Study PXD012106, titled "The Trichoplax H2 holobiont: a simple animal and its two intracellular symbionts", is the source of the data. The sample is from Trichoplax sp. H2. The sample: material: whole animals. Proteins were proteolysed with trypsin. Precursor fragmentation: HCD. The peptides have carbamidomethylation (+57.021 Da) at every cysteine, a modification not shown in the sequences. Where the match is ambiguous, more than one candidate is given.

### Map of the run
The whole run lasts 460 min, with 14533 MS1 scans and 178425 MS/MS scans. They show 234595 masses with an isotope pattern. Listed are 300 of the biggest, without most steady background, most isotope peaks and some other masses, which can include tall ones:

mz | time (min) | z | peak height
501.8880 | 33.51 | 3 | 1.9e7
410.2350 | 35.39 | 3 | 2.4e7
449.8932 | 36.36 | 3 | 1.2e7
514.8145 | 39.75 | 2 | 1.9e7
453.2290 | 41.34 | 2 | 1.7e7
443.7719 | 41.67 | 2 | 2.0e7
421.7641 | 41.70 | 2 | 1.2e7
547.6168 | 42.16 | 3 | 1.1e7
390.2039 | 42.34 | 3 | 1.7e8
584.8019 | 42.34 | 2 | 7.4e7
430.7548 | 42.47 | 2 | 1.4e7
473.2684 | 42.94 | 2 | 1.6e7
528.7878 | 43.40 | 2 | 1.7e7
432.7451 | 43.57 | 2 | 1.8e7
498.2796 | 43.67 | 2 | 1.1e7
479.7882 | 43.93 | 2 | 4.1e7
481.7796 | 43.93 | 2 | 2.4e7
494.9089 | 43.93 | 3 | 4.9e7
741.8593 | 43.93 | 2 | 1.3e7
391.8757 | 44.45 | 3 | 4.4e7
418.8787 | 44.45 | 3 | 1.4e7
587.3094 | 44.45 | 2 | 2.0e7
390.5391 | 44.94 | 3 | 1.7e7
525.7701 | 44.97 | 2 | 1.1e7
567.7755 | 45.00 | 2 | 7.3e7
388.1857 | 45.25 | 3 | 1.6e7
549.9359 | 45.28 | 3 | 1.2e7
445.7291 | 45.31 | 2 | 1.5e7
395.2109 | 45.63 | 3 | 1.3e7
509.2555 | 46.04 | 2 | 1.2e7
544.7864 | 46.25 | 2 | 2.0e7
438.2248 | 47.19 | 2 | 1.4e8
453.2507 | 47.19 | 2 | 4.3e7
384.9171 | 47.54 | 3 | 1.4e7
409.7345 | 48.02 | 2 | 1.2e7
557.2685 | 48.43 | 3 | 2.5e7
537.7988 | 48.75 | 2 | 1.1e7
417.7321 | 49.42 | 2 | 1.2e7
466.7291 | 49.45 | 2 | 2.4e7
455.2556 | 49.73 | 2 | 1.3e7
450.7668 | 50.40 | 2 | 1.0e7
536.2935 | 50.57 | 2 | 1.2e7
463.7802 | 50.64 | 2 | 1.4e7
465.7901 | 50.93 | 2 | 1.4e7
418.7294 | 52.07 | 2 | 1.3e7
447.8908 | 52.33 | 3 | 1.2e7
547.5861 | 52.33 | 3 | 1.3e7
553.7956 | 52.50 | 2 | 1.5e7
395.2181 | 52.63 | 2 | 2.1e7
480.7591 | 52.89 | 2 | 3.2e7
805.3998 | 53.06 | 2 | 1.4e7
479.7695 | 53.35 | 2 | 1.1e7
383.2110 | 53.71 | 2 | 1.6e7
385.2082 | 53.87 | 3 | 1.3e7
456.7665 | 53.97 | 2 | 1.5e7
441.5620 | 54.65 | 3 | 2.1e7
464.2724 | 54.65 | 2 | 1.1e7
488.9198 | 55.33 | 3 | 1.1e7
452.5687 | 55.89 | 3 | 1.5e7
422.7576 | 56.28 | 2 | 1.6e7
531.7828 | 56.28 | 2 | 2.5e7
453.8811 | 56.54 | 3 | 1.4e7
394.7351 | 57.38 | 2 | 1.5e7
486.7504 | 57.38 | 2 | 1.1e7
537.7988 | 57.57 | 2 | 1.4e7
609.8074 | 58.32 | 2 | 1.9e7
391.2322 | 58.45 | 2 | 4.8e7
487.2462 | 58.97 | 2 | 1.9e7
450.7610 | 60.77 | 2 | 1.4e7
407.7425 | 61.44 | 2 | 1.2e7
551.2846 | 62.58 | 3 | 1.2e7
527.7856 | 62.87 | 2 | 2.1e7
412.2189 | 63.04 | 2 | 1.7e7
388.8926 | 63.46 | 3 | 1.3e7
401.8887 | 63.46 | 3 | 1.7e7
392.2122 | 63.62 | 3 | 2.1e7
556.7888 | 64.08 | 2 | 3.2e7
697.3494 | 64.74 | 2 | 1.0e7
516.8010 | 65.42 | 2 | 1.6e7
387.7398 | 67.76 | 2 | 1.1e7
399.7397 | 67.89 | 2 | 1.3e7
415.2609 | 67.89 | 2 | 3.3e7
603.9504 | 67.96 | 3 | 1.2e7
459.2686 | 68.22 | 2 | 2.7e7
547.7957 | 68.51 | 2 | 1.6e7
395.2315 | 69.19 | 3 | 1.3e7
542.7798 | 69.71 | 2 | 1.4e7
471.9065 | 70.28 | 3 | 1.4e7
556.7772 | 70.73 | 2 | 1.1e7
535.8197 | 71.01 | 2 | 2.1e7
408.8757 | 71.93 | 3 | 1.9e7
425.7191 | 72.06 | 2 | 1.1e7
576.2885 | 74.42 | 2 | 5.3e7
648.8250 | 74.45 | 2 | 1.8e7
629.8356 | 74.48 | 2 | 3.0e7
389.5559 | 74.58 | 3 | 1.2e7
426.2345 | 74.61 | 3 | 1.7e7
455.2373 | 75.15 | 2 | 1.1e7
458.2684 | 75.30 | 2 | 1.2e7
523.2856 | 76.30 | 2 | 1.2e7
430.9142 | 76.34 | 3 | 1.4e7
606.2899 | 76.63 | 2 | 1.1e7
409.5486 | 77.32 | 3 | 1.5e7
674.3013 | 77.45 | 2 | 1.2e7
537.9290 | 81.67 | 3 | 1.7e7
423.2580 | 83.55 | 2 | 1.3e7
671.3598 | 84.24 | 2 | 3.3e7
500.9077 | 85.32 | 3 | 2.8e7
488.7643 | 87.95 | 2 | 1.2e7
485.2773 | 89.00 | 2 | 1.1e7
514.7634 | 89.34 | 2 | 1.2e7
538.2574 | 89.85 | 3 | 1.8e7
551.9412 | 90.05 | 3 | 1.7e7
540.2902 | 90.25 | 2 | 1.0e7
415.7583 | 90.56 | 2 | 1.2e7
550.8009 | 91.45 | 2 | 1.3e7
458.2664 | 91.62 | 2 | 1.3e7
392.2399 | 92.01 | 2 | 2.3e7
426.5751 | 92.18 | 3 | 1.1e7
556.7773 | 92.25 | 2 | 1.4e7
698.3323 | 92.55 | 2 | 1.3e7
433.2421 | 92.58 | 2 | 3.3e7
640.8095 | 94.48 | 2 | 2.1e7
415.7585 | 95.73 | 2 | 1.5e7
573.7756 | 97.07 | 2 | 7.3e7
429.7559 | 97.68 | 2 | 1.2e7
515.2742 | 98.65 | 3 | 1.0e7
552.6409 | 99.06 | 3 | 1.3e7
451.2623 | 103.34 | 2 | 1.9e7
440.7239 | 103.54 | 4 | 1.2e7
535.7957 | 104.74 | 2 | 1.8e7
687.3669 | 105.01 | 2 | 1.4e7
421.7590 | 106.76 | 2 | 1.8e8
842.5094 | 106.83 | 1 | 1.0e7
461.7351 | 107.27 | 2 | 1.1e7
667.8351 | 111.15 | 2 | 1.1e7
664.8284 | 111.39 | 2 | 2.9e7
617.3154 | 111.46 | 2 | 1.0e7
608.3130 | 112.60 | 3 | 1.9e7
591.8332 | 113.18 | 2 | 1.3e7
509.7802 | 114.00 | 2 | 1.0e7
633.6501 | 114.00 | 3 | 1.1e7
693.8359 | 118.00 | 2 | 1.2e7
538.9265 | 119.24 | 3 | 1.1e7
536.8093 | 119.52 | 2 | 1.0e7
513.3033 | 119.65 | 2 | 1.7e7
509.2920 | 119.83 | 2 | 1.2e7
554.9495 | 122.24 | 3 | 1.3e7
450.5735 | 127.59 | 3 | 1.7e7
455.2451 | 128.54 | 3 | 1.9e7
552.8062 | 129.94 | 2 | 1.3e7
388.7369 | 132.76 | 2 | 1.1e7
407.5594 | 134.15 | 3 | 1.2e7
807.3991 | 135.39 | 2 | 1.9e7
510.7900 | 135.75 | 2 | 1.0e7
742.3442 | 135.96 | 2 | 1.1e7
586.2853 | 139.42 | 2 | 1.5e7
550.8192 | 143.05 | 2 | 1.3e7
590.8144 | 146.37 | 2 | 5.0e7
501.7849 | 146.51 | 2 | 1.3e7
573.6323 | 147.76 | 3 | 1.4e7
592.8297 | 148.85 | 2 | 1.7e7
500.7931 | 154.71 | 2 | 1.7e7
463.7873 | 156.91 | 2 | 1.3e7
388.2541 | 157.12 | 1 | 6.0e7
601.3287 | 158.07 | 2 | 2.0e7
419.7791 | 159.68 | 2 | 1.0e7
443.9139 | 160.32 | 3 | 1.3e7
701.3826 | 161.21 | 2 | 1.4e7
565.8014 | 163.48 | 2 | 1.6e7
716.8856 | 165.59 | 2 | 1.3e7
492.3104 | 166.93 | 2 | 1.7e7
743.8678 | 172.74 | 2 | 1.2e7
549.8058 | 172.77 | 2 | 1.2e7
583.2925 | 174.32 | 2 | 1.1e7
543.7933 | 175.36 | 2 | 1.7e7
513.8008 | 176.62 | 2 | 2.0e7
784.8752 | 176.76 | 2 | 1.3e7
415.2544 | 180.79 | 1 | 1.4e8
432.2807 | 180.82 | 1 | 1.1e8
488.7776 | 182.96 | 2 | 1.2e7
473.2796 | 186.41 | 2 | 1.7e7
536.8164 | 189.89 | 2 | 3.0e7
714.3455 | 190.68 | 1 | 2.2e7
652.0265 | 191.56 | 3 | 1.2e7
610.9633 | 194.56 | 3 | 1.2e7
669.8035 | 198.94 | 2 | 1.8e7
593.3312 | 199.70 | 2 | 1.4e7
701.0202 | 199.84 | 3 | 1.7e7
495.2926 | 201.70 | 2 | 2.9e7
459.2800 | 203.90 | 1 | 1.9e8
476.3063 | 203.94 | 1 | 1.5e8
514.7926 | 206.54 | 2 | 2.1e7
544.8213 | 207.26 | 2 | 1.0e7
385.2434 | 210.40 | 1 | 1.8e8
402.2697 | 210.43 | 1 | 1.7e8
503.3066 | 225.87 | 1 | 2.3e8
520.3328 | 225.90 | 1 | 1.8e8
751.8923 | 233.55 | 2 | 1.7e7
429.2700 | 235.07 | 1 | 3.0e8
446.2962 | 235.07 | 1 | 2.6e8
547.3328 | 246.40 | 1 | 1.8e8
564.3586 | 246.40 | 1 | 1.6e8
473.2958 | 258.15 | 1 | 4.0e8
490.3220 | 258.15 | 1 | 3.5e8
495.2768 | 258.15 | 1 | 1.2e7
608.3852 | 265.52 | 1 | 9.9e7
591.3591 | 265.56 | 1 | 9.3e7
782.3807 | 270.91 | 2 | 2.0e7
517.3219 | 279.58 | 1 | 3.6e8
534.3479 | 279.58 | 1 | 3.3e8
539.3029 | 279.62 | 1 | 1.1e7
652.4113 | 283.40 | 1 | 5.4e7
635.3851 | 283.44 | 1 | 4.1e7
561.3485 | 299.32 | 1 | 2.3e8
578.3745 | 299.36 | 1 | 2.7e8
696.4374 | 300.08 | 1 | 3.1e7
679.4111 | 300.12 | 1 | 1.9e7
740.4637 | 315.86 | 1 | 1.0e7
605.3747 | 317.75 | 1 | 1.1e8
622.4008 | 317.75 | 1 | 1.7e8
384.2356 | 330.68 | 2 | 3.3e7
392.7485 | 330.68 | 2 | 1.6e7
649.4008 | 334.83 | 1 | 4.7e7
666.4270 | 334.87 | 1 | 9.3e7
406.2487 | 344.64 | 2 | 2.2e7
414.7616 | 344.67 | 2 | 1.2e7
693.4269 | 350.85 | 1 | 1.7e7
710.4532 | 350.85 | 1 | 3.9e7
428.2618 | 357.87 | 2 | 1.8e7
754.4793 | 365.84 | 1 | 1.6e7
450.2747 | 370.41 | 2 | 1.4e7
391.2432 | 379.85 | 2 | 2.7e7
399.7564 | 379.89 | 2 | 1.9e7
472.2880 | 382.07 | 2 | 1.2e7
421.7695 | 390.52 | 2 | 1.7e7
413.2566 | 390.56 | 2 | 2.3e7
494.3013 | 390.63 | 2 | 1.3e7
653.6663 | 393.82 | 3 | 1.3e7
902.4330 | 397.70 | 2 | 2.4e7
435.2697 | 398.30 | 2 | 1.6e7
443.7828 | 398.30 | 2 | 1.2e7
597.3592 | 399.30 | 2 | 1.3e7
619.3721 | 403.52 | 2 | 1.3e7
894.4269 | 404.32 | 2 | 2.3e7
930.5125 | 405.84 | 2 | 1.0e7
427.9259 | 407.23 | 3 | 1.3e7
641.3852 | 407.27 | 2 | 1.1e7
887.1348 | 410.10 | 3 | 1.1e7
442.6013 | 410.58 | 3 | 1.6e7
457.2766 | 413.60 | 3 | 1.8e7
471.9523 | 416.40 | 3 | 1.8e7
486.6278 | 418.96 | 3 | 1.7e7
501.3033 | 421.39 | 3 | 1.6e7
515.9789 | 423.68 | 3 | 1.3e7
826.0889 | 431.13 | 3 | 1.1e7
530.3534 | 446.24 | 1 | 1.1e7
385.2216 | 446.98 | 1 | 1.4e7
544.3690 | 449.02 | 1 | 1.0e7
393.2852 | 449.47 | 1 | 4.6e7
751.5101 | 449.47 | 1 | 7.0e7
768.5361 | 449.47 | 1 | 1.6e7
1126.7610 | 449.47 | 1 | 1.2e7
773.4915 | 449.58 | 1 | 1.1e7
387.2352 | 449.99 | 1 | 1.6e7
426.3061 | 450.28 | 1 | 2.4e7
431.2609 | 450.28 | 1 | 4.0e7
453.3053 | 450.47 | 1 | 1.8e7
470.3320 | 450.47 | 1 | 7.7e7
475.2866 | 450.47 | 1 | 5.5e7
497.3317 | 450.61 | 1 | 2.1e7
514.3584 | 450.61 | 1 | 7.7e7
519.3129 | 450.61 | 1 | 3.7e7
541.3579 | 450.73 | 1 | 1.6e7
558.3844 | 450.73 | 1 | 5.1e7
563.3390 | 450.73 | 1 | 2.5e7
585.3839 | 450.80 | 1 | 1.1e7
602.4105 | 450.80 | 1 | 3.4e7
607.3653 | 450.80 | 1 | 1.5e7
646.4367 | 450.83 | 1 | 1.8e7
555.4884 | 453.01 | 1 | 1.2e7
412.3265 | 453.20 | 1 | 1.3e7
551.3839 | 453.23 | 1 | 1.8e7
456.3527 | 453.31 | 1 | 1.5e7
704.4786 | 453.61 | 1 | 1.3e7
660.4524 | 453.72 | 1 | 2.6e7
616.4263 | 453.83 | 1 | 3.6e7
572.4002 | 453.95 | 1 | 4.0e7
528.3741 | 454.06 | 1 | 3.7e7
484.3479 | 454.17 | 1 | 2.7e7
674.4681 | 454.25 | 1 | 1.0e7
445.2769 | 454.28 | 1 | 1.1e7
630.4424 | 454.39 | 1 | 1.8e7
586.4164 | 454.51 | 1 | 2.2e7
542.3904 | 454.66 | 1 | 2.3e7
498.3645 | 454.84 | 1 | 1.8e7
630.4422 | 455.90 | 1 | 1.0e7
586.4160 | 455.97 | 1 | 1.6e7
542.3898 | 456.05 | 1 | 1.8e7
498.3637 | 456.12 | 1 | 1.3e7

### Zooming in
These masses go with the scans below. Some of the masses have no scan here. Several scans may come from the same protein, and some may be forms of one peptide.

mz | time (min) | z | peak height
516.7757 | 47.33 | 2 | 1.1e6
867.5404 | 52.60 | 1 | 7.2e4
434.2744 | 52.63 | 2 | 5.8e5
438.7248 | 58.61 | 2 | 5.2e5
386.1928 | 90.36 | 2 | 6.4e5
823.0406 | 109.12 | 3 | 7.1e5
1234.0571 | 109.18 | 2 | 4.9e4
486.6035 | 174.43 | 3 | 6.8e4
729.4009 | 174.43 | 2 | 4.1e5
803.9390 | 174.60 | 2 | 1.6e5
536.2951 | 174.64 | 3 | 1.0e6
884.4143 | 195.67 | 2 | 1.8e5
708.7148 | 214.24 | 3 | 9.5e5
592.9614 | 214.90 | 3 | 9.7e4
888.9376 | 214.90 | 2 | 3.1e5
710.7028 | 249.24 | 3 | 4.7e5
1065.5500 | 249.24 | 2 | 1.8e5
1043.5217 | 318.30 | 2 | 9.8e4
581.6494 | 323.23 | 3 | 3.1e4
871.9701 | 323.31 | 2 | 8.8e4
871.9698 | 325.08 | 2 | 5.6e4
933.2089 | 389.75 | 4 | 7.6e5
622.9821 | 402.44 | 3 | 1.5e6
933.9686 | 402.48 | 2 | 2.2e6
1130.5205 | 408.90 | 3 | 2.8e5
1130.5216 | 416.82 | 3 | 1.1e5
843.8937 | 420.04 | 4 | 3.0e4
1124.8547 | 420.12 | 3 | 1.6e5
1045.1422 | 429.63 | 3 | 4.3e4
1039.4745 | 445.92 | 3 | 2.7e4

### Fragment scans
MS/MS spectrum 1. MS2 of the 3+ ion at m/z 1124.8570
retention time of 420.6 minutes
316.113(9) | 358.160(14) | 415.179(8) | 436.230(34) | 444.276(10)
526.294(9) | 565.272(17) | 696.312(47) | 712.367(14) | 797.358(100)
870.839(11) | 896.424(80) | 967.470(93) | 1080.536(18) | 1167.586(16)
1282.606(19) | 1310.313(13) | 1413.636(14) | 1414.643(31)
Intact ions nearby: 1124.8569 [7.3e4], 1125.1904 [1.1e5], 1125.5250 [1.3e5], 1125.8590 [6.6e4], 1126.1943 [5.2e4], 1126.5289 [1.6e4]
Annotation:
436.230	y3 +NFR
565.272	y4 +E
696.312	y5 +M
797.358	y6 +T
896.424	y7 +V
967.470	y8 +A
1080.536	y9 +L
1167.586	y10 +S
1282.606	y11 +D
1413.636	y12 +M
712.367	b6-H2O
1414.643	b12-H2O
316.113	internal-DAE
358.160	internal-DLE
415.179	internal-DAEV
Interpretation: EKMDLIDLEDETIDAEVMDSLAVTMENFR (fairly high, 90%)

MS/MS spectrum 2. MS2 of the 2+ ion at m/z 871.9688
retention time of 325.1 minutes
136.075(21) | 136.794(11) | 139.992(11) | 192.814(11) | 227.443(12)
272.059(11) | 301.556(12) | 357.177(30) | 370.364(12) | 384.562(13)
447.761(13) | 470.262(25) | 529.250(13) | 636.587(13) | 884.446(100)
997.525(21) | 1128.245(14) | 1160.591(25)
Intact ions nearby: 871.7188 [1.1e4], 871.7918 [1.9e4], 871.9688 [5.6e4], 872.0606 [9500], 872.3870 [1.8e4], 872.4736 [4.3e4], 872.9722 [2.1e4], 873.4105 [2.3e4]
Annotation:
884.446	y8
997.525	y9 +I
1160.591	y10 +Y
357.177	b3 +LDQ
470.262	b4 +L
136.075	immonium Y
Interpretation: LDQLIYIPLPDAESR (fairly high, 90%)

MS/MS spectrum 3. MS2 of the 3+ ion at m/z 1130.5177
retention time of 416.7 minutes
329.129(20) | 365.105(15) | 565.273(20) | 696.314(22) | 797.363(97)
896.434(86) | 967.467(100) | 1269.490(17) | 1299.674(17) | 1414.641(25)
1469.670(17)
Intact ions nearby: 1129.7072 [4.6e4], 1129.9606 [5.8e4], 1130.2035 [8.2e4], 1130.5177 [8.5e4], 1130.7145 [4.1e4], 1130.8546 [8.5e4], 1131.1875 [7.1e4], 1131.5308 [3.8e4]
Annotation:
565.273	y4
696.314	y5 +M
797.363	y6 +T
896.434	y7 +V
967.467	y8 +A
1414.641	b12-H2O
Interpretation: EKMDLIDLEDETIDAEVM(ox)DSLAVTMENFR at M+1 (low, 55%); else other (low, 45%)

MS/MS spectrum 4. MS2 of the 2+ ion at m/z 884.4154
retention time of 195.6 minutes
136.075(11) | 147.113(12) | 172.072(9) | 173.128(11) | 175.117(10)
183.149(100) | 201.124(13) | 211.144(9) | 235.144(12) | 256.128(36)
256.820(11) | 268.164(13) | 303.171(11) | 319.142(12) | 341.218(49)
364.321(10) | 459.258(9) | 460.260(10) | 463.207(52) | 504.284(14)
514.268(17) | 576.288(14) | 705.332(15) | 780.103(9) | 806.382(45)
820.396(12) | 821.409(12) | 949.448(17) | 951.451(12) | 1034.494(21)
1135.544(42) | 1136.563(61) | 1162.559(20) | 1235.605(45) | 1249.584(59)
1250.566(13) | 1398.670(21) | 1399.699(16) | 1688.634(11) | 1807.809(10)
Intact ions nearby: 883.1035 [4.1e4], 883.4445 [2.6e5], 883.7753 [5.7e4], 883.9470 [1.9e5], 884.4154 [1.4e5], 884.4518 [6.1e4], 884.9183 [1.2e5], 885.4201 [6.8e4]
Annotation:
175.117	y1 +R
463.207	y3 +CQ
576.288	y4 +I
705.332	y5 +E
806.382	y6 +T
1034.494	y8 +DL
1162.559	y10 +GA
1249.584	y11 +S
201.124	b2 +VT
173.128	a2
319.142	internal-NGF
Interpretation: VTNGFSGADLTEICQR (fairly high, 90%)

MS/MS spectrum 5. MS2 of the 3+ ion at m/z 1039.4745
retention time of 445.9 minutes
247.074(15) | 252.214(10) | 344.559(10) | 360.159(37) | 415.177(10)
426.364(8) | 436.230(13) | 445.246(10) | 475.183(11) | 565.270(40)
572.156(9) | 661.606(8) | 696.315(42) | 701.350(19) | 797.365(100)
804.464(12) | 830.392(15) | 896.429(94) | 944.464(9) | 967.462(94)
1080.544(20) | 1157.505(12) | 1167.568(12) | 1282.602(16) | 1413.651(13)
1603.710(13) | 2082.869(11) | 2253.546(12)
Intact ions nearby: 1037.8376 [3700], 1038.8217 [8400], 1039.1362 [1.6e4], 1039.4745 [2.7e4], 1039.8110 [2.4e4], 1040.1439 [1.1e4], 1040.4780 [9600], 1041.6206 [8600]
Annotation:
436.230	y3 +NFR
565.270	y4 +E
696.315	y5 +M
797.365	y6 +T
896.429	y7 +V
967.462	y8 +A
1080.544	y9 +L
1167.568	y10 +S
1282.602	y11 +D
1413.651	y12 +M
247.074	b2 +MD
360.159	b3 +L
701.350	b6 +IDL
830.392	b7 +E
1603.710	b14
1157.505	b10-H2O
475.183	internal-EVMD
Interpretation: MDLIDLEDETIDAEVMDSLAVTMENFR at M+1 (high, 99%)

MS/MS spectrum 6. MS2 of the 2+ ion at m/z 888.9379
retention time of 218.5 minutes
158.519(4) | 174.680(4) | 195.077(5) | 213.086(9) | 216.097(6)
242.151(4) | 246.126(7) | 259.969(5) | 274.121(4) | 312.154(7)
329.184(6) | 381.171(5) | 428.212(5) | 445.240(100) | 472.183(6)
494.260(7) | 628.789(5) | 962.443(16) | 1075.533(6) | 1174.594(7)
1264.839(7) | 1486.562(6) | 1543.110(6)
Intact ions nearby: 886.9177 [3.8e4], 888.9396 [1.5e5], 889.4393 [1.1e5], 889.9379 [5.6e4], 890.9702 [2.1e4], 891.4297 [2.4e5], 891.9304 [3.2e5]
Annotation:
445.240	y4
962.443	y9
1075.533	y10 +L
1174.594	y11 +V
428.212	y4-NH3
213.086	b2-H2O
312.154	b3-H2O
472.183	b4-H2O
246.126	internal-CI-CO
274.121	internal-CI
Interpretation: ETVCIVLSDDSIPNSK (fairly high, 90%)

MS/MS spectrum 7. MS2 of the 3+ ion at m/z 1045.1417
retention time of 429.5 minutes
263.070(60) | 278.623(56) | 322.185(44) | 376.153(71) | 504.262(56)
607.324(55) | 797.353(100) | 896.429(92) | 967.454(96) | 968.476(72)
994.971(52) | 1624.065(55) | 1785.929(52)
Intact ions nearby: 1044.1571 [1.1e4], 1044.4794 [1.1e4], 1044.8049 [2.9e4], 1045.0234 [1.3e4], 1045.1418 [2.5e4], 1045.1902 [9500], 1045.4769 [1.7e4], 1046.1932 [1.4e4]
Annotation:
322.185	y2 +FR
797.353	y6
896.429	y7 +V
967.454	y8 +A
263.070	b2 +M(ox)D
376.153	b3 +L
Interpretation: M(ox)DLIDLEDETIDAEVMDSLAVTMENFR at M+2 (low, 60%); else other (low, 40%)

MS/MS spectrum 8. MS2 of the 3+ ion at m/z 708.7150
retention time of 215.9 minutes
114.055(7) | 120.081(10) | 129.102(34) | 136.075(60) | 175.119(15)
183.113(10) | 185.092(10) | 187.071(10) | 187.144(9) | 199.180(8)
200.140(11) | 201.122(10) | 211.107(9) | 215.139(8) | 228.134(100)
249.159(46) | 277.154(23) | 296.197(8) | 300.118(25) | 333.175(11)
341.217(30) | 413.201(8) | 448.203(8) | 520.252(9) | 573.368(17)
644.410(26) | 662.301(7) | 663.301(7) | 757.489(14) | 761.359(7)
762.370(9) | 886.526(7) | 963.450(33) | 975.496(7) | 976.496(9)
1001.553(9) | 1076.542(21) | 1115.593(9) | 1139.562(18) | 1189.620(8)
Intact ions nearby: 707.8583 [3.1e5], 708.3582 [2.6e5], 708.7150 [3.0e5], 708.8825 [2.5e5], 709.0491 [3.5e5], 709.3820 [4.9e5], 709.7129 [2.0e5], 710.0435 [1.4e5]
Annotation:
175.119	y1 +R
573.368	y5
644.410	y6 +A
757.489	y7 +L
886.526	y8 +E
1001.553	y9 +D
1115.593	y10 +N
114.055	b1 +(ac)-A
185.092	b2 +A
300.118	b3 +D
413.201	b4 +I
975.496	b18++
Interpretation: (ac)-AADIKQPDKNDELATAILR (high, 99%)
Further peaks fit a co-eluting peptide: LNIISNLECVNK, 2+, precursor 708.88. Ions: b2 228.134, b3 341.217, y4 520.252, y8 963.450, y9 1076.542, y10 1189.620

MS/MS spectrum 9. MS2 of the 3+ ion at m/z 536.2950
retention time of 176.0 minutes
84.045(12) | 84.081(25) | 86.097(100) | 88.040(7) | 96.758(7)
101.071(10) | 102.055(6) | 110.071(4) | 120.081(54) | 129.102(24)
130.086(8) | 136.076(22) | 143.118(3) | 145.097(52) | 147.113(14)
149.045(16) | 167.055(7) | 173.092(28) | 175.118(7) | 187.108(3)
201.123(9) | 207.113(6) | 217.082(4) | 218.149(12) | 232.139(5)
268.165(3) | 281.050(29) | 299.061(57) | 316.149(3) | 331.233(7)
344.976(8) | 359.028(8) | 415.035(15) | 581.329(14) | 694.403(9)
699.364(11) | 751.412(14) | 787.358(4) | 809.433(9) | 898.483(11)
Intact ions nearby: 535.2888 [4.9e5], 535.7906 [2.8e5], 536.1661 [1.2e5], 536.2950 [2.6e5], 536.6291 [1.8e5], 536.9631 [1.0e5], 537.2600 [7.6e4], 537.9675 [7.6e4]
Annotation:
147.113	y1 +K
218.149	y2 +A
331.233	y3 +I
581.329	y5 +SY
694.403	y6 +L
809.433	y7 +D
699.364	b7
129.102	y1-H2O
130.086	y1-NH3
201.123	y2-NH3
268.165	internal-PVA
316.149	internal-TDV
84.081	immonium K-NH3
86.097	immonium L/I
88.040	immonium D
136.076	immonium Y
Interpretation: KSPVATDVDLSYIAK (high, 99%)

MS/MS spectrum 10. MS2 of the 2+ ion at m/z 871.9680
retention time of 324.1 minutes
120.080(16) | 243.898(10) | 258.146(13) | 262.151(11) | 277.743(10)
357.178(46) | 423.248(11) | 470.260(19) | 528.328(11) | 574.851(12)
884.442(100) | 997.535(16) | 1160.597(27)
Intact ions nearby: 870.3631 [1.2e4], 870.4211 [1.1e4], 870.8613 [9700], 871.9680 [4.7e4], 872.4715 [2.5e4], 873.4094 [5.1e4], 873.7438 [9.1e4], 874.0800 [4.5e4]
The same precursor as scan 2. The peaks in common include that scan's b3, b4, y8, y9 and y10.
Annotation:
262.151	y2 +SR
884.442	y8
997.535	y9 +I
1160.597	y10 +Y
357.178	b3 +LDQ
470.260	b4 +L
Interpretation: LDQLIYIPLPDAESR (fairly high, 90%)

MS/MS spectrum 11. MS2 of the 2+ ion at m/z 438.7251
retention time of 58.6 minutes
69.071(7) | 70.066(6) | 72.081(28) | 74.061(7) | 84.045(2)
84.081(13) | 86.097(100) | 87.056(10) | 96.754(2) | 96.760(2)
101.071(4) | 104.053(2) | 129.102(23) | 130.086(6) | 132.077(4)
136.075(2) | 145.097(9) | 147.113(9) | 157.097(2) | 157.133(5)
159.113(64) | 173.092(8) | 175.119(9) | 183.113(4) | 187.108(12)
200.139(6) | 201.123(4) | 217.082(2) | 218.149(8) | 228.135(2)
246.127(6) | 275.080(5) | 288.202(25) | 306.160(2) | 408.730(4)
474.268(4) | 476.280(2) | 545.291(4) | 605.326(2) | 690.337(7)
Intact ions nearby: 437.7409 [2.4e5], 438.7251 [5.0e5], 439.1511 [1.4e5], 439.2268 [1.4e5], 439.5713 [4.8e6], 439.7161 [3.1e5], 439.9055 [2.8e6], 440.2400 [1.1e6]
Annotation:
175.119	y1 +R
288.202	y2 +I
474.268	y4 +AD
690.337	y6 +TD
187.108	b2 +SV
159.113	a2
183.113	internal-VT-H2O
201.123	internal-VT
217.082	internal-TD
72.081	immonium V
74.061	immonium T
86.097	immonium L/I
Interpretation: SVTDADIR (fairly high, 95%)

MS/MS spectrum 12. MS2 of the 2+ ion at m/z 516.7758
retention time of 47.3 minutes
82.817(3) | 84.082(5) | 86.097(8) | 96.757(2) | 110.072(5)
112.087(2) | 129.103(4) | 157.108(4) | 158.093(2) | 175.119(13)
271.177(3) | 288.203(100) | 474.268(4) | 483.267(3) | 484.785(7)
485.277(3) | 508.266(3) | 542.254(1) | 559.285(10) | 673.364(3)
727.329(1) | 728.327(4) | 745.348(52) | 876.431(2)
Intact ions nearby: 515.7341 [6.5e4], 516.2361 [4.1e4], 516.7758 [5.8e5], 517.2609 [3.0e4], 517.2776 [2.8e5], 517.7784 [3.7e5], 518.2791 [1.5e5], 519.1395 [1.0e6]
Against scan 11, this peptide measures about 156.10 Da heavier. Recurring here: scan 11's y1, y2 and y4.
Annotation:
175.119	y1 +R
288.203	y2 +I
474.268	y4 +AD
559.285	b5
745.348	b7 +AD
157.108	y1-H2O
158.093	y1-NH3
271.177	y2-NH3
542.254	b5-NH3
728.327	b7-NH3
508.266	precursor-NH3++
86.097	immonium L/I
112.087	immonium R-NH3
Interpretation: RSVTDADIR (high, 99%)

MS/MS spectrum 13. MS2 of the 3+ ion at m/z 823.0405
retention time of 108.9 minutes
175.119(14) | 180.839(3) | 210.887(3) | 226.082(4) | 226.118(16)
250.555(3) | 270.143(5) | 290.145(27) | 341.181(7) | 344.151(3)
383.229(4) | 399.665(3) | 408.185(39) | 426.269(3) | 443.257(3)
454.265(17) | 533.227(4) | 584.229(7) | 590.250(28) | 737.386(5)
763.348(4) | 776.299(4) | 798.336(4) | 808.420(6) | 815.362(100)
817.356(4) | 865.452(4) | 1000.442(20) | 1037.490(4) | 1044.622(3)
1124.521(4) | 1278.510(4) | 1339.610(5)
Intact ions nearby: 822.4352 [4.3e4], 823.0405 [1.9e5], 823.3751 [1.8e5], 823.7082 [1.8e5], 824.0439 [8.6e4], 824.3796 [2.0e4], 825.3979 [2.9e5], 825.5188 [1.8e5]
Annotation:
175.119	y1 +R
290.145	y2 +D
533.227	y5 +GAD
590.250	y6 +G
815.362	y8 +PQ
408.185	y8++
1000.442	y10 +GQ
383.229	b4
454.265	b5 +A
737.386	b8 +PDA
808.420	b9 +A
1037.490	b12 +GGD
1124.521	b13 +S
1339.610	b15 +TN
798.336	y8-NH3
426.269	a5
226.118	internal-QP
270.143	internal-PTA
341.181	internal-PTAA
Interpretation: LPTAAPDAAGGDSTNQGQPQGGADDR (high, 99%)

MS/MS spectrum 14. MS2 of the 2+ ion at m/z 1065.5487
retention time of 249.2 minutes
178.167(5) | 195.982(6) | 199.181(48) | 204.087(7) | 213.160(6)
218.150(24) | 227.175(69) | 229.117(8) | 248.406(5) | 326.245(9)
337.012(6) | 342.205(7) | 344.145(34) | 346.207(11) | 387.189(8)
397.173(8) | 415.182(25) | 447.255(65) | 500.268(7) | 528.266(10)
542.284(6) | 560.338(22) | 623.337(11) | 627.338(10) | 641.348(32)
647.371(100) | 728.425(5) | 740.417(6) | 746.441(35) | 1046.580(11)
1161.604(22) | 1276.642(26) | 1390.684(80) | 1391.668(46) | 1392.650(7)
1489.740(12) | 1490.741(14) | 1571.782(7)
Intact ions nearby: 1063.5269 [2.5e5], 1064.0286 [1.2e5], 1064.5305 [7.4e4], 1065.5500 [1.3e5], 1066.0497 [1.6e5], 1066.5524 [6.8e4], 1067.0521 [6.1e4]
Annotation:
218.150	y2 +AK
346.207	y3 +Q
447.255	y4 +T
560.338	y5 +L
647.371	y6 +S
746.441	y7 +V
1046.580	y10 +NSV
1161.604	y11 +D
1276.642	y12 +D
1390.684	y13 +N
1489.740	y14 +V
227.175	b2 +LI
326.245	b3 +V
641.348	b6 +EDA
740.417	b7 +V
728.425	y7-H2O
623.337	b6-H2O
199.181	a2
213.160	internal-IV
229.117	internal-VE
344.145	internal-VED
415.182	internal-VEDA
1490.741	y14 isotope
Interpretation: LIVEDAVNDDNSVVSLTQAK (high, 99%)

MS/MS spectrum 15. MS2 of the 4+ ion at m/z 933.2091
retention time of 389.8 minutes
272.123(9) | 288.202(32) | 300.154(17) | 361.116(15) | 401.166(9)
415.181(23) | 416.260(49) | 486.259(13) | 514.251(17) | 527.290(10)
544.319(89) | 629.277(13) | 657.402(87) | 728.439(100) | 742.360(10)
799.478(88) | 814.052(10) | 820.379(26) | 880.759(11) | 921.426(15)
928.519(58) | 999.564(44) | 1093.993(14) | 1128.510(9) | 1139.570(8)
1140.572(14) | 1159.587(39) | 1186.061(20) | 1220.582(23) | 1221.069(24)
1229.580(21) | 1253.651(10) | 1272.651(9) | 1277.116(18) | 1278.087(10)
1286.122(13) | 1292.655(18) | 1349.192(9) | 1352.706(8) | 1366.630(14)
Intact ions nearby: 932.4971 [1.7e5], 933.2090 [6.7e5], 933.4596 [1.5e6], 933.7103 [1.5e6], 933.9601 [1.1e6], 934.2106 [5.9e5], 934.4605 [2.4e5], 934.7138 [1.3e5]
Annotation:
288.202	y2 +IR
416.260	y3 +Q
544.319	y4 +Q
657.402	y5 +L
728.439	y6 +A
799.478	y7 +A
928.519	y8 +E
999.564	y9 +A
1159.587	y10 +C
300.154	b3 +LAD
415.181	b4 +D
514.251	b5 +V
629.277	b6 +D
742.360	b7 +L
1093.993	b21++
1186.061	b23++ +LA
1229.580	b24++ +S
1286.122	b25++ +L
527.290	y4-NH3
1220.582	b24-H2O++
1221.069	b24-NH3++
1277.116	b25-H2O++
272.123	internal-AEA
361.116	internal-CAE
401.166	internal-ADDV
Interpretation: LADDVDLEQIGNETHGHVGADLASLCAEAALQQIR (high, 99%)

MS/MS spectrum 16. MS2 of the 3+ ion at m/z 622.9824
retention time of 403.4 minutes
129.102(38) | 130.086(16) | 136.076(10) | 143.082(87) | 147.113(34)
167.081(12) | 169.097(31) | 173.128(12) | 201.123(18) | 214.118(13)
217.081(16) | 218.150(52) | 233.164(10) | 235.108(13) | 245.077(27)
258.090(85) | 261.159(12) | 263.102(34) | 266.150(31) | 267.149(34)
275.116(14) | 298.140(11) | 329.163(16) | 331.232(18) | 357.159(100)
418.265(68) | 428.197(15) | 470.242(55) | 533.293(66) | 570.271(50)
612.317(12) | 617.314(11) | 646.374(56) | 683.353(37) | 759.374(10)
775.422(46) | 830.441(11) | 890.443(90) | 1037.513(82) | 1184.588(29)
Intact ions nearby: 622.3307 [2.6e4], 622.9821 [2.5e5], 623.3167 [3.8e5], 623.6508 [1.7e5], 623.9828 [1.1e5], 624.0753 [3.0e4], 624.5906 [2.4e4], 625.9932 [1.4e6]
Annotation:
147.113	y1 +K
218.150	y2 +A
331.232	y3 +I
418.265	y4 +S
533.293	y5 +D
267.149	y5++
646.374	y6 +L
775.422	y7 +E
890.443	y8 +D
1037.513	y9 +F
1184.588	y10 +F
143.082	b2 +AA
214.118	b3 +A
570.271	b6 +PCV
683.353	b7 +L
129.102	y1-H2O
130.086	y1-NH3
201.123	y2-NH3
169.097	internal-AP
217.081	internal-DE-CO
233.164	internal-LF-CO
235.108	internal-FD-CO
245.077	internal-DE
258.090	internal-PC
261.159	internal-LF
263.102	internal-FD
357.159	internal-PCV
428.197	internal-APCV
470.242	internal-PCVL
617.314	internal-PCVLF
Interpretation: AAAPCVLFFDELDSIAK (high, 99%)

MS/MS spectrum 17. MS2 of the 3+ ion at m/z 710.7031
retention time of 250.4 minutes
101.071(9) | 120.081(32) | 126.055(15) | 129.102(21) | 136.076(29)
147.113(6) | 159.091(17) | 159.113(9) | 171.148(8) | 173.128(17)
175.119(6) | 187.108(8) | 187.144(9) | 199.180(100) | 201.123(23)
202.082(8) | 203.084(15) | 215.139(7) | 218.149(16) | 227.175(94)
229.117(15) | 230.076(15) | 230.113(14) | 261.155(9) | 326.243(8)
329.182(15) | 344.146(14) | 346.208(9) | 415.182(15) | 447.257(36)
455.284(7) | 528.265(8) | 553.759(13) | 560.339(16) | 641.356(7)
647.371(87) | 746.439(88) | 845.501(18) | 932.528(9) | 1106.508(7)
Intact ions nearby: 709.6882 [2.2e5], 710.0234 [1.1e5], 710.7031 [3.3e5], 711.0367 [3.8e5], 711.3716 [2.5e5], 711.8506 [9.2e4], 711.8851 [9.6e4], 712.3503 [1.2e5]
The same neutral mass as scan 14, at another charge. Shared peaks include scan 14's b3, b6, y2, y3, y4, y5, y6 and y7.
Annotation:
147.113	y1 +K
218.149	y2 +A
346.208	y3 +Q
447.257	y4 +T
560.339	y5 +L
647.371	y6 +S
746.439	y7 +V
845.501	y8 +V
932.528	y9 +S
227.175	b2 +LI
326.243	b3 +V
455.284	b4 +E
641.356	b6 +DA
129.102	y1-H2O
201.123	y2-NH3
329.182	y3-NH3
199.180	a2
159.113	internal-SV-CO
187.108	internal-SV
187.144	internal-LT-CO
202.082	internal-NS
215.139	internal-LT
229.117	internal-VE
230.076	internal-ND
230.113	internal-TQ
344.146	internal-VED
415.182	internal-VEDA
101.071	immonium Q
Interpretation: LIVEDAVNDDNSVVSLTQAK (high, 99%)

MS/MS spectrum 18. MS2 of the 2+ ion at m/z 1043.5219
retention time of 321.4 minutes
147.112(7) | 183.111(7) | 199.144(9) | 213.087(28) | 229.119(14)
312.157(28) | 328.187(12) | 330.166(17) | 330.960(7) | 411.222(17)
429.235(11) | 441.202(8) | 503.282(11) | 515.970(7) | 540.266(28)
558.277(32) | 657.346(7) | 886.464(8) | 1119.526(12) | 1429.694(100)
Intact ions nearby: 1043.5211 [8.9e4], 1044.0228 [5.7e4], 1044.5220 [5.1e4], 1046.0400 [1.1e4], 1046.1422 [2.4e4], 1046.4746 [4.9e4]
Annotation:
147.112	y1 +K
503.282	y5
1119.526	y10
1429.694	y13 +PNV
330.166	b3 +ETV
429.235	b4 +V
558.277	b5 +E
657.346	b6 +V
213.087	b2-H2O
312.157	b3-H2O
411.222	b4-H2O
540.266	b5-H2O
199.144	internal-VV
229.119	internal-VE
328.187	internal-VVE
Interpretation: ETVVEVPNVSWDDIGGLEK (fairly high, 90%)

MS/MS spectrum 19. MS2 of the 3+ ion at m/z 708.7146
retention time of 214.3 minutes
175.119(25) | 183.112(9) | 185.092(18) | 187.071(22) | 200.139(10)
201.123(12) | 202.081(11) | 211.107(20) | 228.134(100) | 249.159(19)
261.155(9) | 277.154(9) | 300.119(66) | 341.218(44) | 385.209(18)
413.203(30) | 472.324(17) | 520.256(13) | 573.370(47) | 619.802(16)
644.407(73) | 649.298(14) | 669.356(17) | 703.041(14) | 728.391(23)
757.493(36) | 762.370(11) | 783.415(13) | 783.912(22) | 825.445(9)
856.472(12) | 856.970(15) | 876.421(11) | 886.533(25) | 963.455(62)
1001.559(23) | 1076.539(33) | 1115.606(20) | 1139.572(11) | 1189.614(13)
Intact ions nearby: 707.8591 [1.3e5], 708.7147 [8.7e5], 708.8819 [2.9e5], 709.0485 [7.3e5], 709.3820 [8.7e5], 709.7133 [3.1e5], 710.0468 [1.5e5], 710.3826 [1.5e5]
The same precursor as scan 8, but 2 min earlier. Recurring here: scan 8's b4, y1, y5, y6, y7, y8, y9 and y10.
Annotation:
175.119	y1 +R
472.324	y4 +AIL
573.370	y5 +T
644.407	y6 +A
757.493	y7 +L
886.533	y8 +E
1001.559	y9 +D
1115.606	y10 +N
728.391	y13++ +PDK
856.472	y15++ +KQ
185.092	b2 +(ac)-AA
300.119	b3 +D
413.203	b4 +I
669.356	b6 +KQ
619.802	b11++
783.415	y14-H2O++
783.912	y14-NH3++
385.209	a4
703.041	precursor-NH3+++
187.071	internal-AD
856.970	y15++ isotope
Interpretation: (ac)-AADIKQPDKNDELATAILR (high, 99%)
Further peaks fit a co-eluting peptide: LNIISNLECVNK, 2+, precursor 708.88. Ions: b2 228.134, y2 261.155, b3 341.218, y4 520.256, y5 649.298, y7 876.421, y8 963.455, y9 1076.539

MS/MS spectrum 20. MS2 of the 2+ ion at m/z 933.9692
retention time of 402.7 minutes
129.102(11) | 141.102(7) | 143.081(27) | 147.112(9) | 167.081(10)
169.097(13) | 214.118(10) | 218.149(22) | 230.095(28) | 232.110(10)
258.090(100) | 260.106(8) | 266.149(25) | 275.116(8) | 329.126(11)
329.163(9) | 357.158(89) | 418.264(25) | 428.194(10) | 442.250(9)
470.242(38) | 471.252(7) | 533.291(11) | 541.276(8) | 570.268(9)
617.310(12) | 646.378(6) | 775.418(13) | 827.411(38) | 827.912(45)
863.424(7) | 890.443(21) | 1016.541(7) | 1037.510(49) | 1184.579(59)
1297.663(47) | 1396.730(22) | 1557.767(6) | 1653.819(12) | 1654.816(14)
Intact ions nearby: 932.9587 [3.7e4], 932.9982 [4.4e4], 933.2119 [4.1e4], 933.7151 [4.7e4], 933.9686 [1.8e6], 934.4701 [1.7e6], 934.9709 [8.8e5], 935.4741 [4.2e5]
The same neutral mass as scan 16, in a different charge state. The peaks in common include that scan's y2, y4, y5, y6, y7, y8, y9 and y10.
Annotation:
147.112	y1 +K
218.149	y2 +A
418.264	y4 +SI
533.291	y5 +D
646.378	y6 +L
775.418	y7 +E
890.443	y8 +D
1037.510	y9 +F
1184.579	y10 +F
1297.663	y11 +L
1396.730	y12 +V
1653.819	y14 +PC
827.411	y14++
143.081	b2 +AA
214.118	b3 +A
570.268	b6 +PCV
129.102	y1-H2O
141.102	internal-AP-CO
169.097	internal-AP
230.095	internal-PC-CO
232.110	internal-CV-CO
258.090	internal-PC
260.106	internal-CV
329.126	internal-APC
357.158	internal-PCV
428.194	internal-APCV
470.242	internal-PCVL
617.310	internal-PCVLF
827.912	y14++ isotope
1654.816	y14 isotope
Interpretation: AAAPCVLFFDELDSIAK (high, 99%)

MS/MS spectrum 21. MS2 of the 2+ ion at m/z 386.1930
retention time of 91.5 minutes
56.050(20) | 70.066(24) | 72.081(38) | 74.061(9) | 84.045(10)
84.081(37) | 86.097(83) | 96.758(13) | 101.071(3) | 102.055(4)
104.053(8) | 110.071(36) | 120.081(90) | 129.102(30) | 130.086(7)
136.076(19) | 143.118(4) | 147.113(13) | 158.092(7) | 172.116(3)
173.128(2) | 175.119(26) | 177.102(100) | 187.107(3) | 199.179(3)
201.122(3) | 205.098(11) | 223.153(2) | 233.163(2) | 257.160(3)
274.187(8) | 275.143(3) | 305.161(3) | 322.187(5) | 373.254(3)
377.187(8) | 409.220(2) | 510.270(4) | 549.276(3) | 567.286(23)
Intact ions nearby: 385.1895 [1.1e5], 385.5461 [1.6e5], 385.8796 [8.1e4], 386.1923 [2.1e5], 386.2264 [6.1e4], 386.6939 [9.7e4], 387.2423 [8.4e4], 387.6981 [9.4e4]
Annotation:
175.119	y1 +R
322.187	y2 +F
409.220	y3 +S
510.270	y4 +T
567.286	y5 +G
205.098	b2 +GF
158.092	y1-NH3
305.161	y2-NH3
549.276	y5-H2O
275.143	y5-H2O++
177.102	a2
377.187	precursor-H2O++
74.061	immonium T
120.081	immonium F
Interpretation: GFGTSFR (high, 99%)

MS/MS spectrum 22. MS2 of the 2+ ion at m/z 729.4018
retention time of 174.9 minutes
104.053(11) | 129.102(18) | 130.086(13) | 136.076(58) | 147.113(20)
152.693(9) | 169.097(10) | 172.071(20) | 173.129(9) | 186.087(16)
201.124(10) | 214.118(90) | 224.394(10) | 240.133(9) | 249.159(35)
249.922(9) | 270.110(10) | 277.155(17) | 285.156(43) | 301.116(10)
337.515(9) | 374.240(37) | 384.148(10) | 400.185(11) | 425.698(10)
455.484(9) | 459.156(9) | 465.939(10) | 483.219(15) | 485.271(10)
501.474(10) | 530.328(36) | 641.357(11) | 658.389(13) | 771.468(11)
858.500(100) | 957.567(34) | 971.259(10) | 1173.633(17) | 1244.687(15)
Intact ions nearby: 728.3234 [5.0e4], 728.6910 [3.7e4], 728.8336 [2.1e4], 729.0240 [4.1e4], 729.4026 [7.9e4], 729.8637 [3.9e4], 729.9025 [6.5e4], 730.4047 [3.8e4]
Annotation:
147.113	y1 +K
374.240	y3 +NI
530.328	y5 +GV
658.389	y6 +Q
771.468	y7 +I
858.500	y8 +S
957.567	y9 +V
1173.633	y11 +DT
1244.687	y12 +A
214.118	b2 +VN
285.156	b3 +A
400.185	b4 +D
129.102	y1-H2O
130.086	y1-NH3
641.357	y6-NH3
483.219	b5-H2O
173.129	internal-TV-CO
186.087	internal-NA
201.124	internal-TV
301.116	internal-NAD
Interpretation: VNADTVSIQGVNIK (high, 99%)

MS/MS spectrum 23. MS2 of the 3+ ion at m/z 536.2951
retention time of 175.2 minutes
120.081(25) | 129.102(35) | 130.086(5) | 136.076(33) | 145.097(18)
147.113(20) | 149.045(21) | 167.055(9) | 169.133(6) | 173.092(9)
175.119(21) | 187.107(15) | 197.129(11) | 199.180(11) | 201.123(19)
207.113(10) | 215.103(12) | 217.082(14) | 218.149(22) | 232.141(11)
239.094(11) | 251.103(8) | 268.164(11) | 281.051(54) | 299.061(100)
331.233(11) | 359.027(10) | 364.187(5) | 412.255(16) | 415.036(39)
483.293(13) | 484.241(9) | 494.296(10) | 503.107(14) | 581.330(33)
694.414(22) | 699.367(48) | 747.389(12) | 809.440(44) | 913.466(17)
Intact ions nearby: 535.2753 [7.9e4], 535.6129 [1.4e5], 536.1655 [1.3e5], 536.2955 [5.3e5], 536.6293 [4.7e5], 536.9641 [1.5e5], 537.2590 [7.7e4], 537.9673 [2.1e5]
The same precursor as scan 9. The peaks in common include that scan's b7, y1, y2, y3, y5, y6 and y7.
Annotation:
147.113	y1 +K
218.149	y2 +A
331.233	y3 +I
494.296	y4 +Y
581.330	y5 +S
694.414	y6 +L
809.440	y7 +D
412.255	b4
483.293	b5 +A
699.367	b7 +TD
913.466	b9 +VD
129.102	y1-H2O
130.086	y1-NH3
201.123	y2-NH3
268.164	internal-PVA
364.187	internal-LSY
484.241	internal-PVATD
136.076	immonium Y
Interpretation: KSPVATDVDLSYIAK (high, 99%)

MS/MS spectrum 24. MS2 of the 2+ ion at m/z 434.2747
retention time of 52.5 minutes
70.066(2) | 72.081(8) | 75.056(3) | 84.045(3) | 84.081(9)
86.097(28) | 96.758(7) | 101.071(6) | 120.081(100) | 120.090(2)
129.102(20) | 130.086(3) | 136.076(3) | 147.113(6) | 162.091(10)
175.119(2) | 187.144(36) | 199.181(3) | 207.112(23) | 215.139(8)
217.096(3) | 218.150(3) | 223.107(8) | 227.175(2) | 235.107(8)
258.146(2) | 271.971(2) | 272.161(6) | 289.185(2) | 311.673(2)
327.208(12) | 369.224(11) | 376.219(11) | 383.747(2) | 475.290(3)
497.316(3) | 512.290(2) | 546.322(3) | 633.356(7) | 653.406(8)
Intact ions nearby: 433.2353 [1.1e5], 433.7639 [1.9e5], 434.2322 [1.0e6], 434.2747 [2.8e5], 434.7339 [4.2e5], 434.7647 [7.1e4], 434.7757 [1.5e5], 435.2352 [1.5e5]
Annotation:
175.119	y1 +R
369.224	y3 +PP
497.316	y4 +K
653.406	y6 +GV
327.208	y6++
383.747	y7++ +I
215.139	b2 +TI
272.161	b3 +G
187.144	a2
70.066	immonium P
72.081	immonium V
84.081	immonium K-NH3
86.097	immonium L/I
Interpretation: TIGVKPPR (high, 99%)

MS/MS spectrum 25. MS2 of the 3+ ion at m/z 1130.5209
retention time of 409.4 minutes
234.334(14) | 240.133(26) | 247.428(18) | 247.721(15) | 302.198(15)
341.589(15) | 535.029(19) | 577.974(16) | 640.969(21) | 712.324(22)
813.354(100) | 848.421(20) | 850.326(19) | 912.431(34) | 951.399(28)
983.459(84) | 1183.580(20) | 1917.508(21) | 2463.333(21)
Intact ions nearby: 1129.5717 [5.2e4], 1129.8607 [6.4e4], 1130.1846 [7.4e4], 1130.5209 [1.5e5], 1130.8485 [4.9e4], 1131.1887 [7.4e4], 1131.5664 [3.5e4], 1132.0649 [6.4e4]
Annotation:
813.354	y6
912.431	y7 +V
983.459	y8 +A
1183.580	y10 +SL
848.421	y7-CH4SO
240.133	b2-H2O
Interpretation: EKMDLIDLEDETIDAEVMDSLAVTM(ox)ENFR at M+1 (low, 60%); else other (low, 40%)

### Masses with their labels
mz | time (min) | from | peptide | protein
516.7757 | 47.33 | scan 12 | RSVTDADIR | vesicle-fusing ATPase (B3S3Z3)
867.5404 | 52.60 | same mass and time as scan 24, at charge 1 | TIGVKPPR | vesicle-fusing ATPase (B3S3Z3)
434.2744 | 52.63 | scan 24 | TIGVKPPR | vesicle-fusing ATPase (B3S3Z3)
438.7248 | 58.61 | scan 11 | SVTDADIR | vesicle-fusing ATPase (B3S3Z3)
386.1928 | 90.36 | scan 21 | GFGTSFR | vesicle-fusing ATPase (B3S3Z3)
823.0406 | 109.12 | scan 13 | LPTAAPDAAGGDSTNQGQPQGGADDR | vesicle-fusing ATPase (B3S3Z3)
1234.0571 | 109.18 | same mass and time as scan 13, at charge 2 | LPTAAPDAAGGDSTNQGQPQGGADDR | vesicle-fusing ATPase (B3S3Z3)
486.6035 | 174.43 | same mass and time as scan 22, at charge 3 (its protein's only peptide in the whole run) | VNADTVSIQGVNIK | Intraflagellar transport protein 25 homolog (B3S0Y4) (rests on one peptide)
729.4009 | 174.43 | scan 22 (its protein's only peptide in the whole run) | VNADTVSIQGVNIK | Intraflagellar transport protein 25 homolog (B3S0Y4) (rests on one peptide)
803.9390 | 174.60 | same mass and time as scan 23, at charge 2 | KSPVATDVDLSYIAK | vesicle-fusing ATPase (B3S3Z3)
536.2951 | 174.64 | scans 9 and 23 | KSPVATDVDLSYIAK | vesicle-fusing ATPase (B3S3Z3)
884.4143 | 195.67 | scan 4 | VTNGFSGADLTEICQR | vesicle-fusing ATPase (B3S3Z3)
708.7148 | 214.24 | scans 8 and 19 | (ac)-AADIKQPDKNDELATAILR | vesicle-fusing ATPase (B3S3Z3)
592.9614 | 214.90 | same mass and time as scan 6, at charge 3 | ETVCIVLSDDSIPNSK | vesicle-fusing ATPase (B3S3Z3)
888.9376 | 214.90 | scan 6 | ETVCIVLSDDSIPNSK | vesicle-fusing ATPase (B3S3Z3)
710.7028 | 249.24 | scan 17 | LIVEDAVNDDNSVVSLTQAK | vesicle-fusing ATPase (B3S3Z3)
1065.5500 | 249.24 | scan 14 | LIVEDAVNDDNSVVSLTQAK | vesicle-fusing ATPase (B3S3Z3)
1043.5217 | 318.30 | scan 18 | ETVVEVPNVSWDDIGGLEK | vesicle-fusing ATPase (B3S3Z3)
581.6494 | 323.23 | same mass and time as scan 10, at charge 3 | LDQLIYIPLPDAESR | vesicle-fusing ATPase (B3S3Z3)
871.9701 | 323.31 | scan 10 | LDQLIYIPLPDAESR | vesicle-fusing ATPase (B3S3Z3)
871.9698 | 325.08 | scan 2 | LDQLIYIPLPDAESR | vesicle-fusing ATPase (B3S3Z3)
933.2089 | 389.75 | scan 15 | LADDVDLEQIGNETHGHVGADLASLCAEAALQQIR | vesicle-fusing ATPase (B3S3Z3)
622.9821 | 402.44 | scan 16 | AAAPCVLFFDELDSIAK | vesicle-fusing ATPase (B3S3Z3)
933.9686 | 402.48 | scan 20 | AAAPCVLFFDELDSIAK | vesicle-fusing ATPase (B3S3Z3)
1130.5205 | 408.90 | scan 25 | EKMDLIDLEDETIDAEVMDSLAVTM(ox)ENFR at M+1 (uncertain) | vesicle-fusing ATPase (B3S3Z3), if the peptide is right
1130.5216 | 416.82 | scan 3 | EKMDLIDLEDETIDAEVM(ox)DSLAVTMENFR at M+1 (uncertain) | vesicle-fusing ATPase (B3S3Z3), if the peptide is right
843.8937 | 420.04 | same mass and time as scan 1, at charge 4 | EKMDLIDLEDETIDAEVMDSLAVTMENFR | vesicle-fusing ATPase (B3S3Z3)
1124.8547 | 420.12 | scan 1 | EKMDLIDLEDETIDAEVMDSLAVTMENFR | vesicle-fusing ATPase (B3S3Z3)
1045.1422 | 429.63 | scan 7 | M(ox)DLIDLEDETIDAEVMDSLAVTMENFR at M+2 (uncertain) | vesicle-fusing ATPase (B3S3Z3), if the peptide is right
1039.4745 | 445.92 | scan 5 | MDLIDLEDETIDAEVMDSLAVTMENFR at M+1 | vesicle-fusing ATPase (B3S3Z3)

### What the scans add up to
- Scans 1, 2, 4, 5, 6, 8, 9, 10, 11, 12, 13, 14, 15, 16, 17, 18, 19, 20, 21, 23 and 24: 16 peptides of vesicle-fusing ATPase (TRIADDRAFT_58897, B3S3Z3, Trichoplax adhaerens). These scans cover residues 2-20, 28-47, 68-83, 234-241, 392-455, 468-486, 585-601, 656-670, 680-710, 763-771 and 785-817 of its 872 residues. Scans 3, 7 and 25 may belong here too.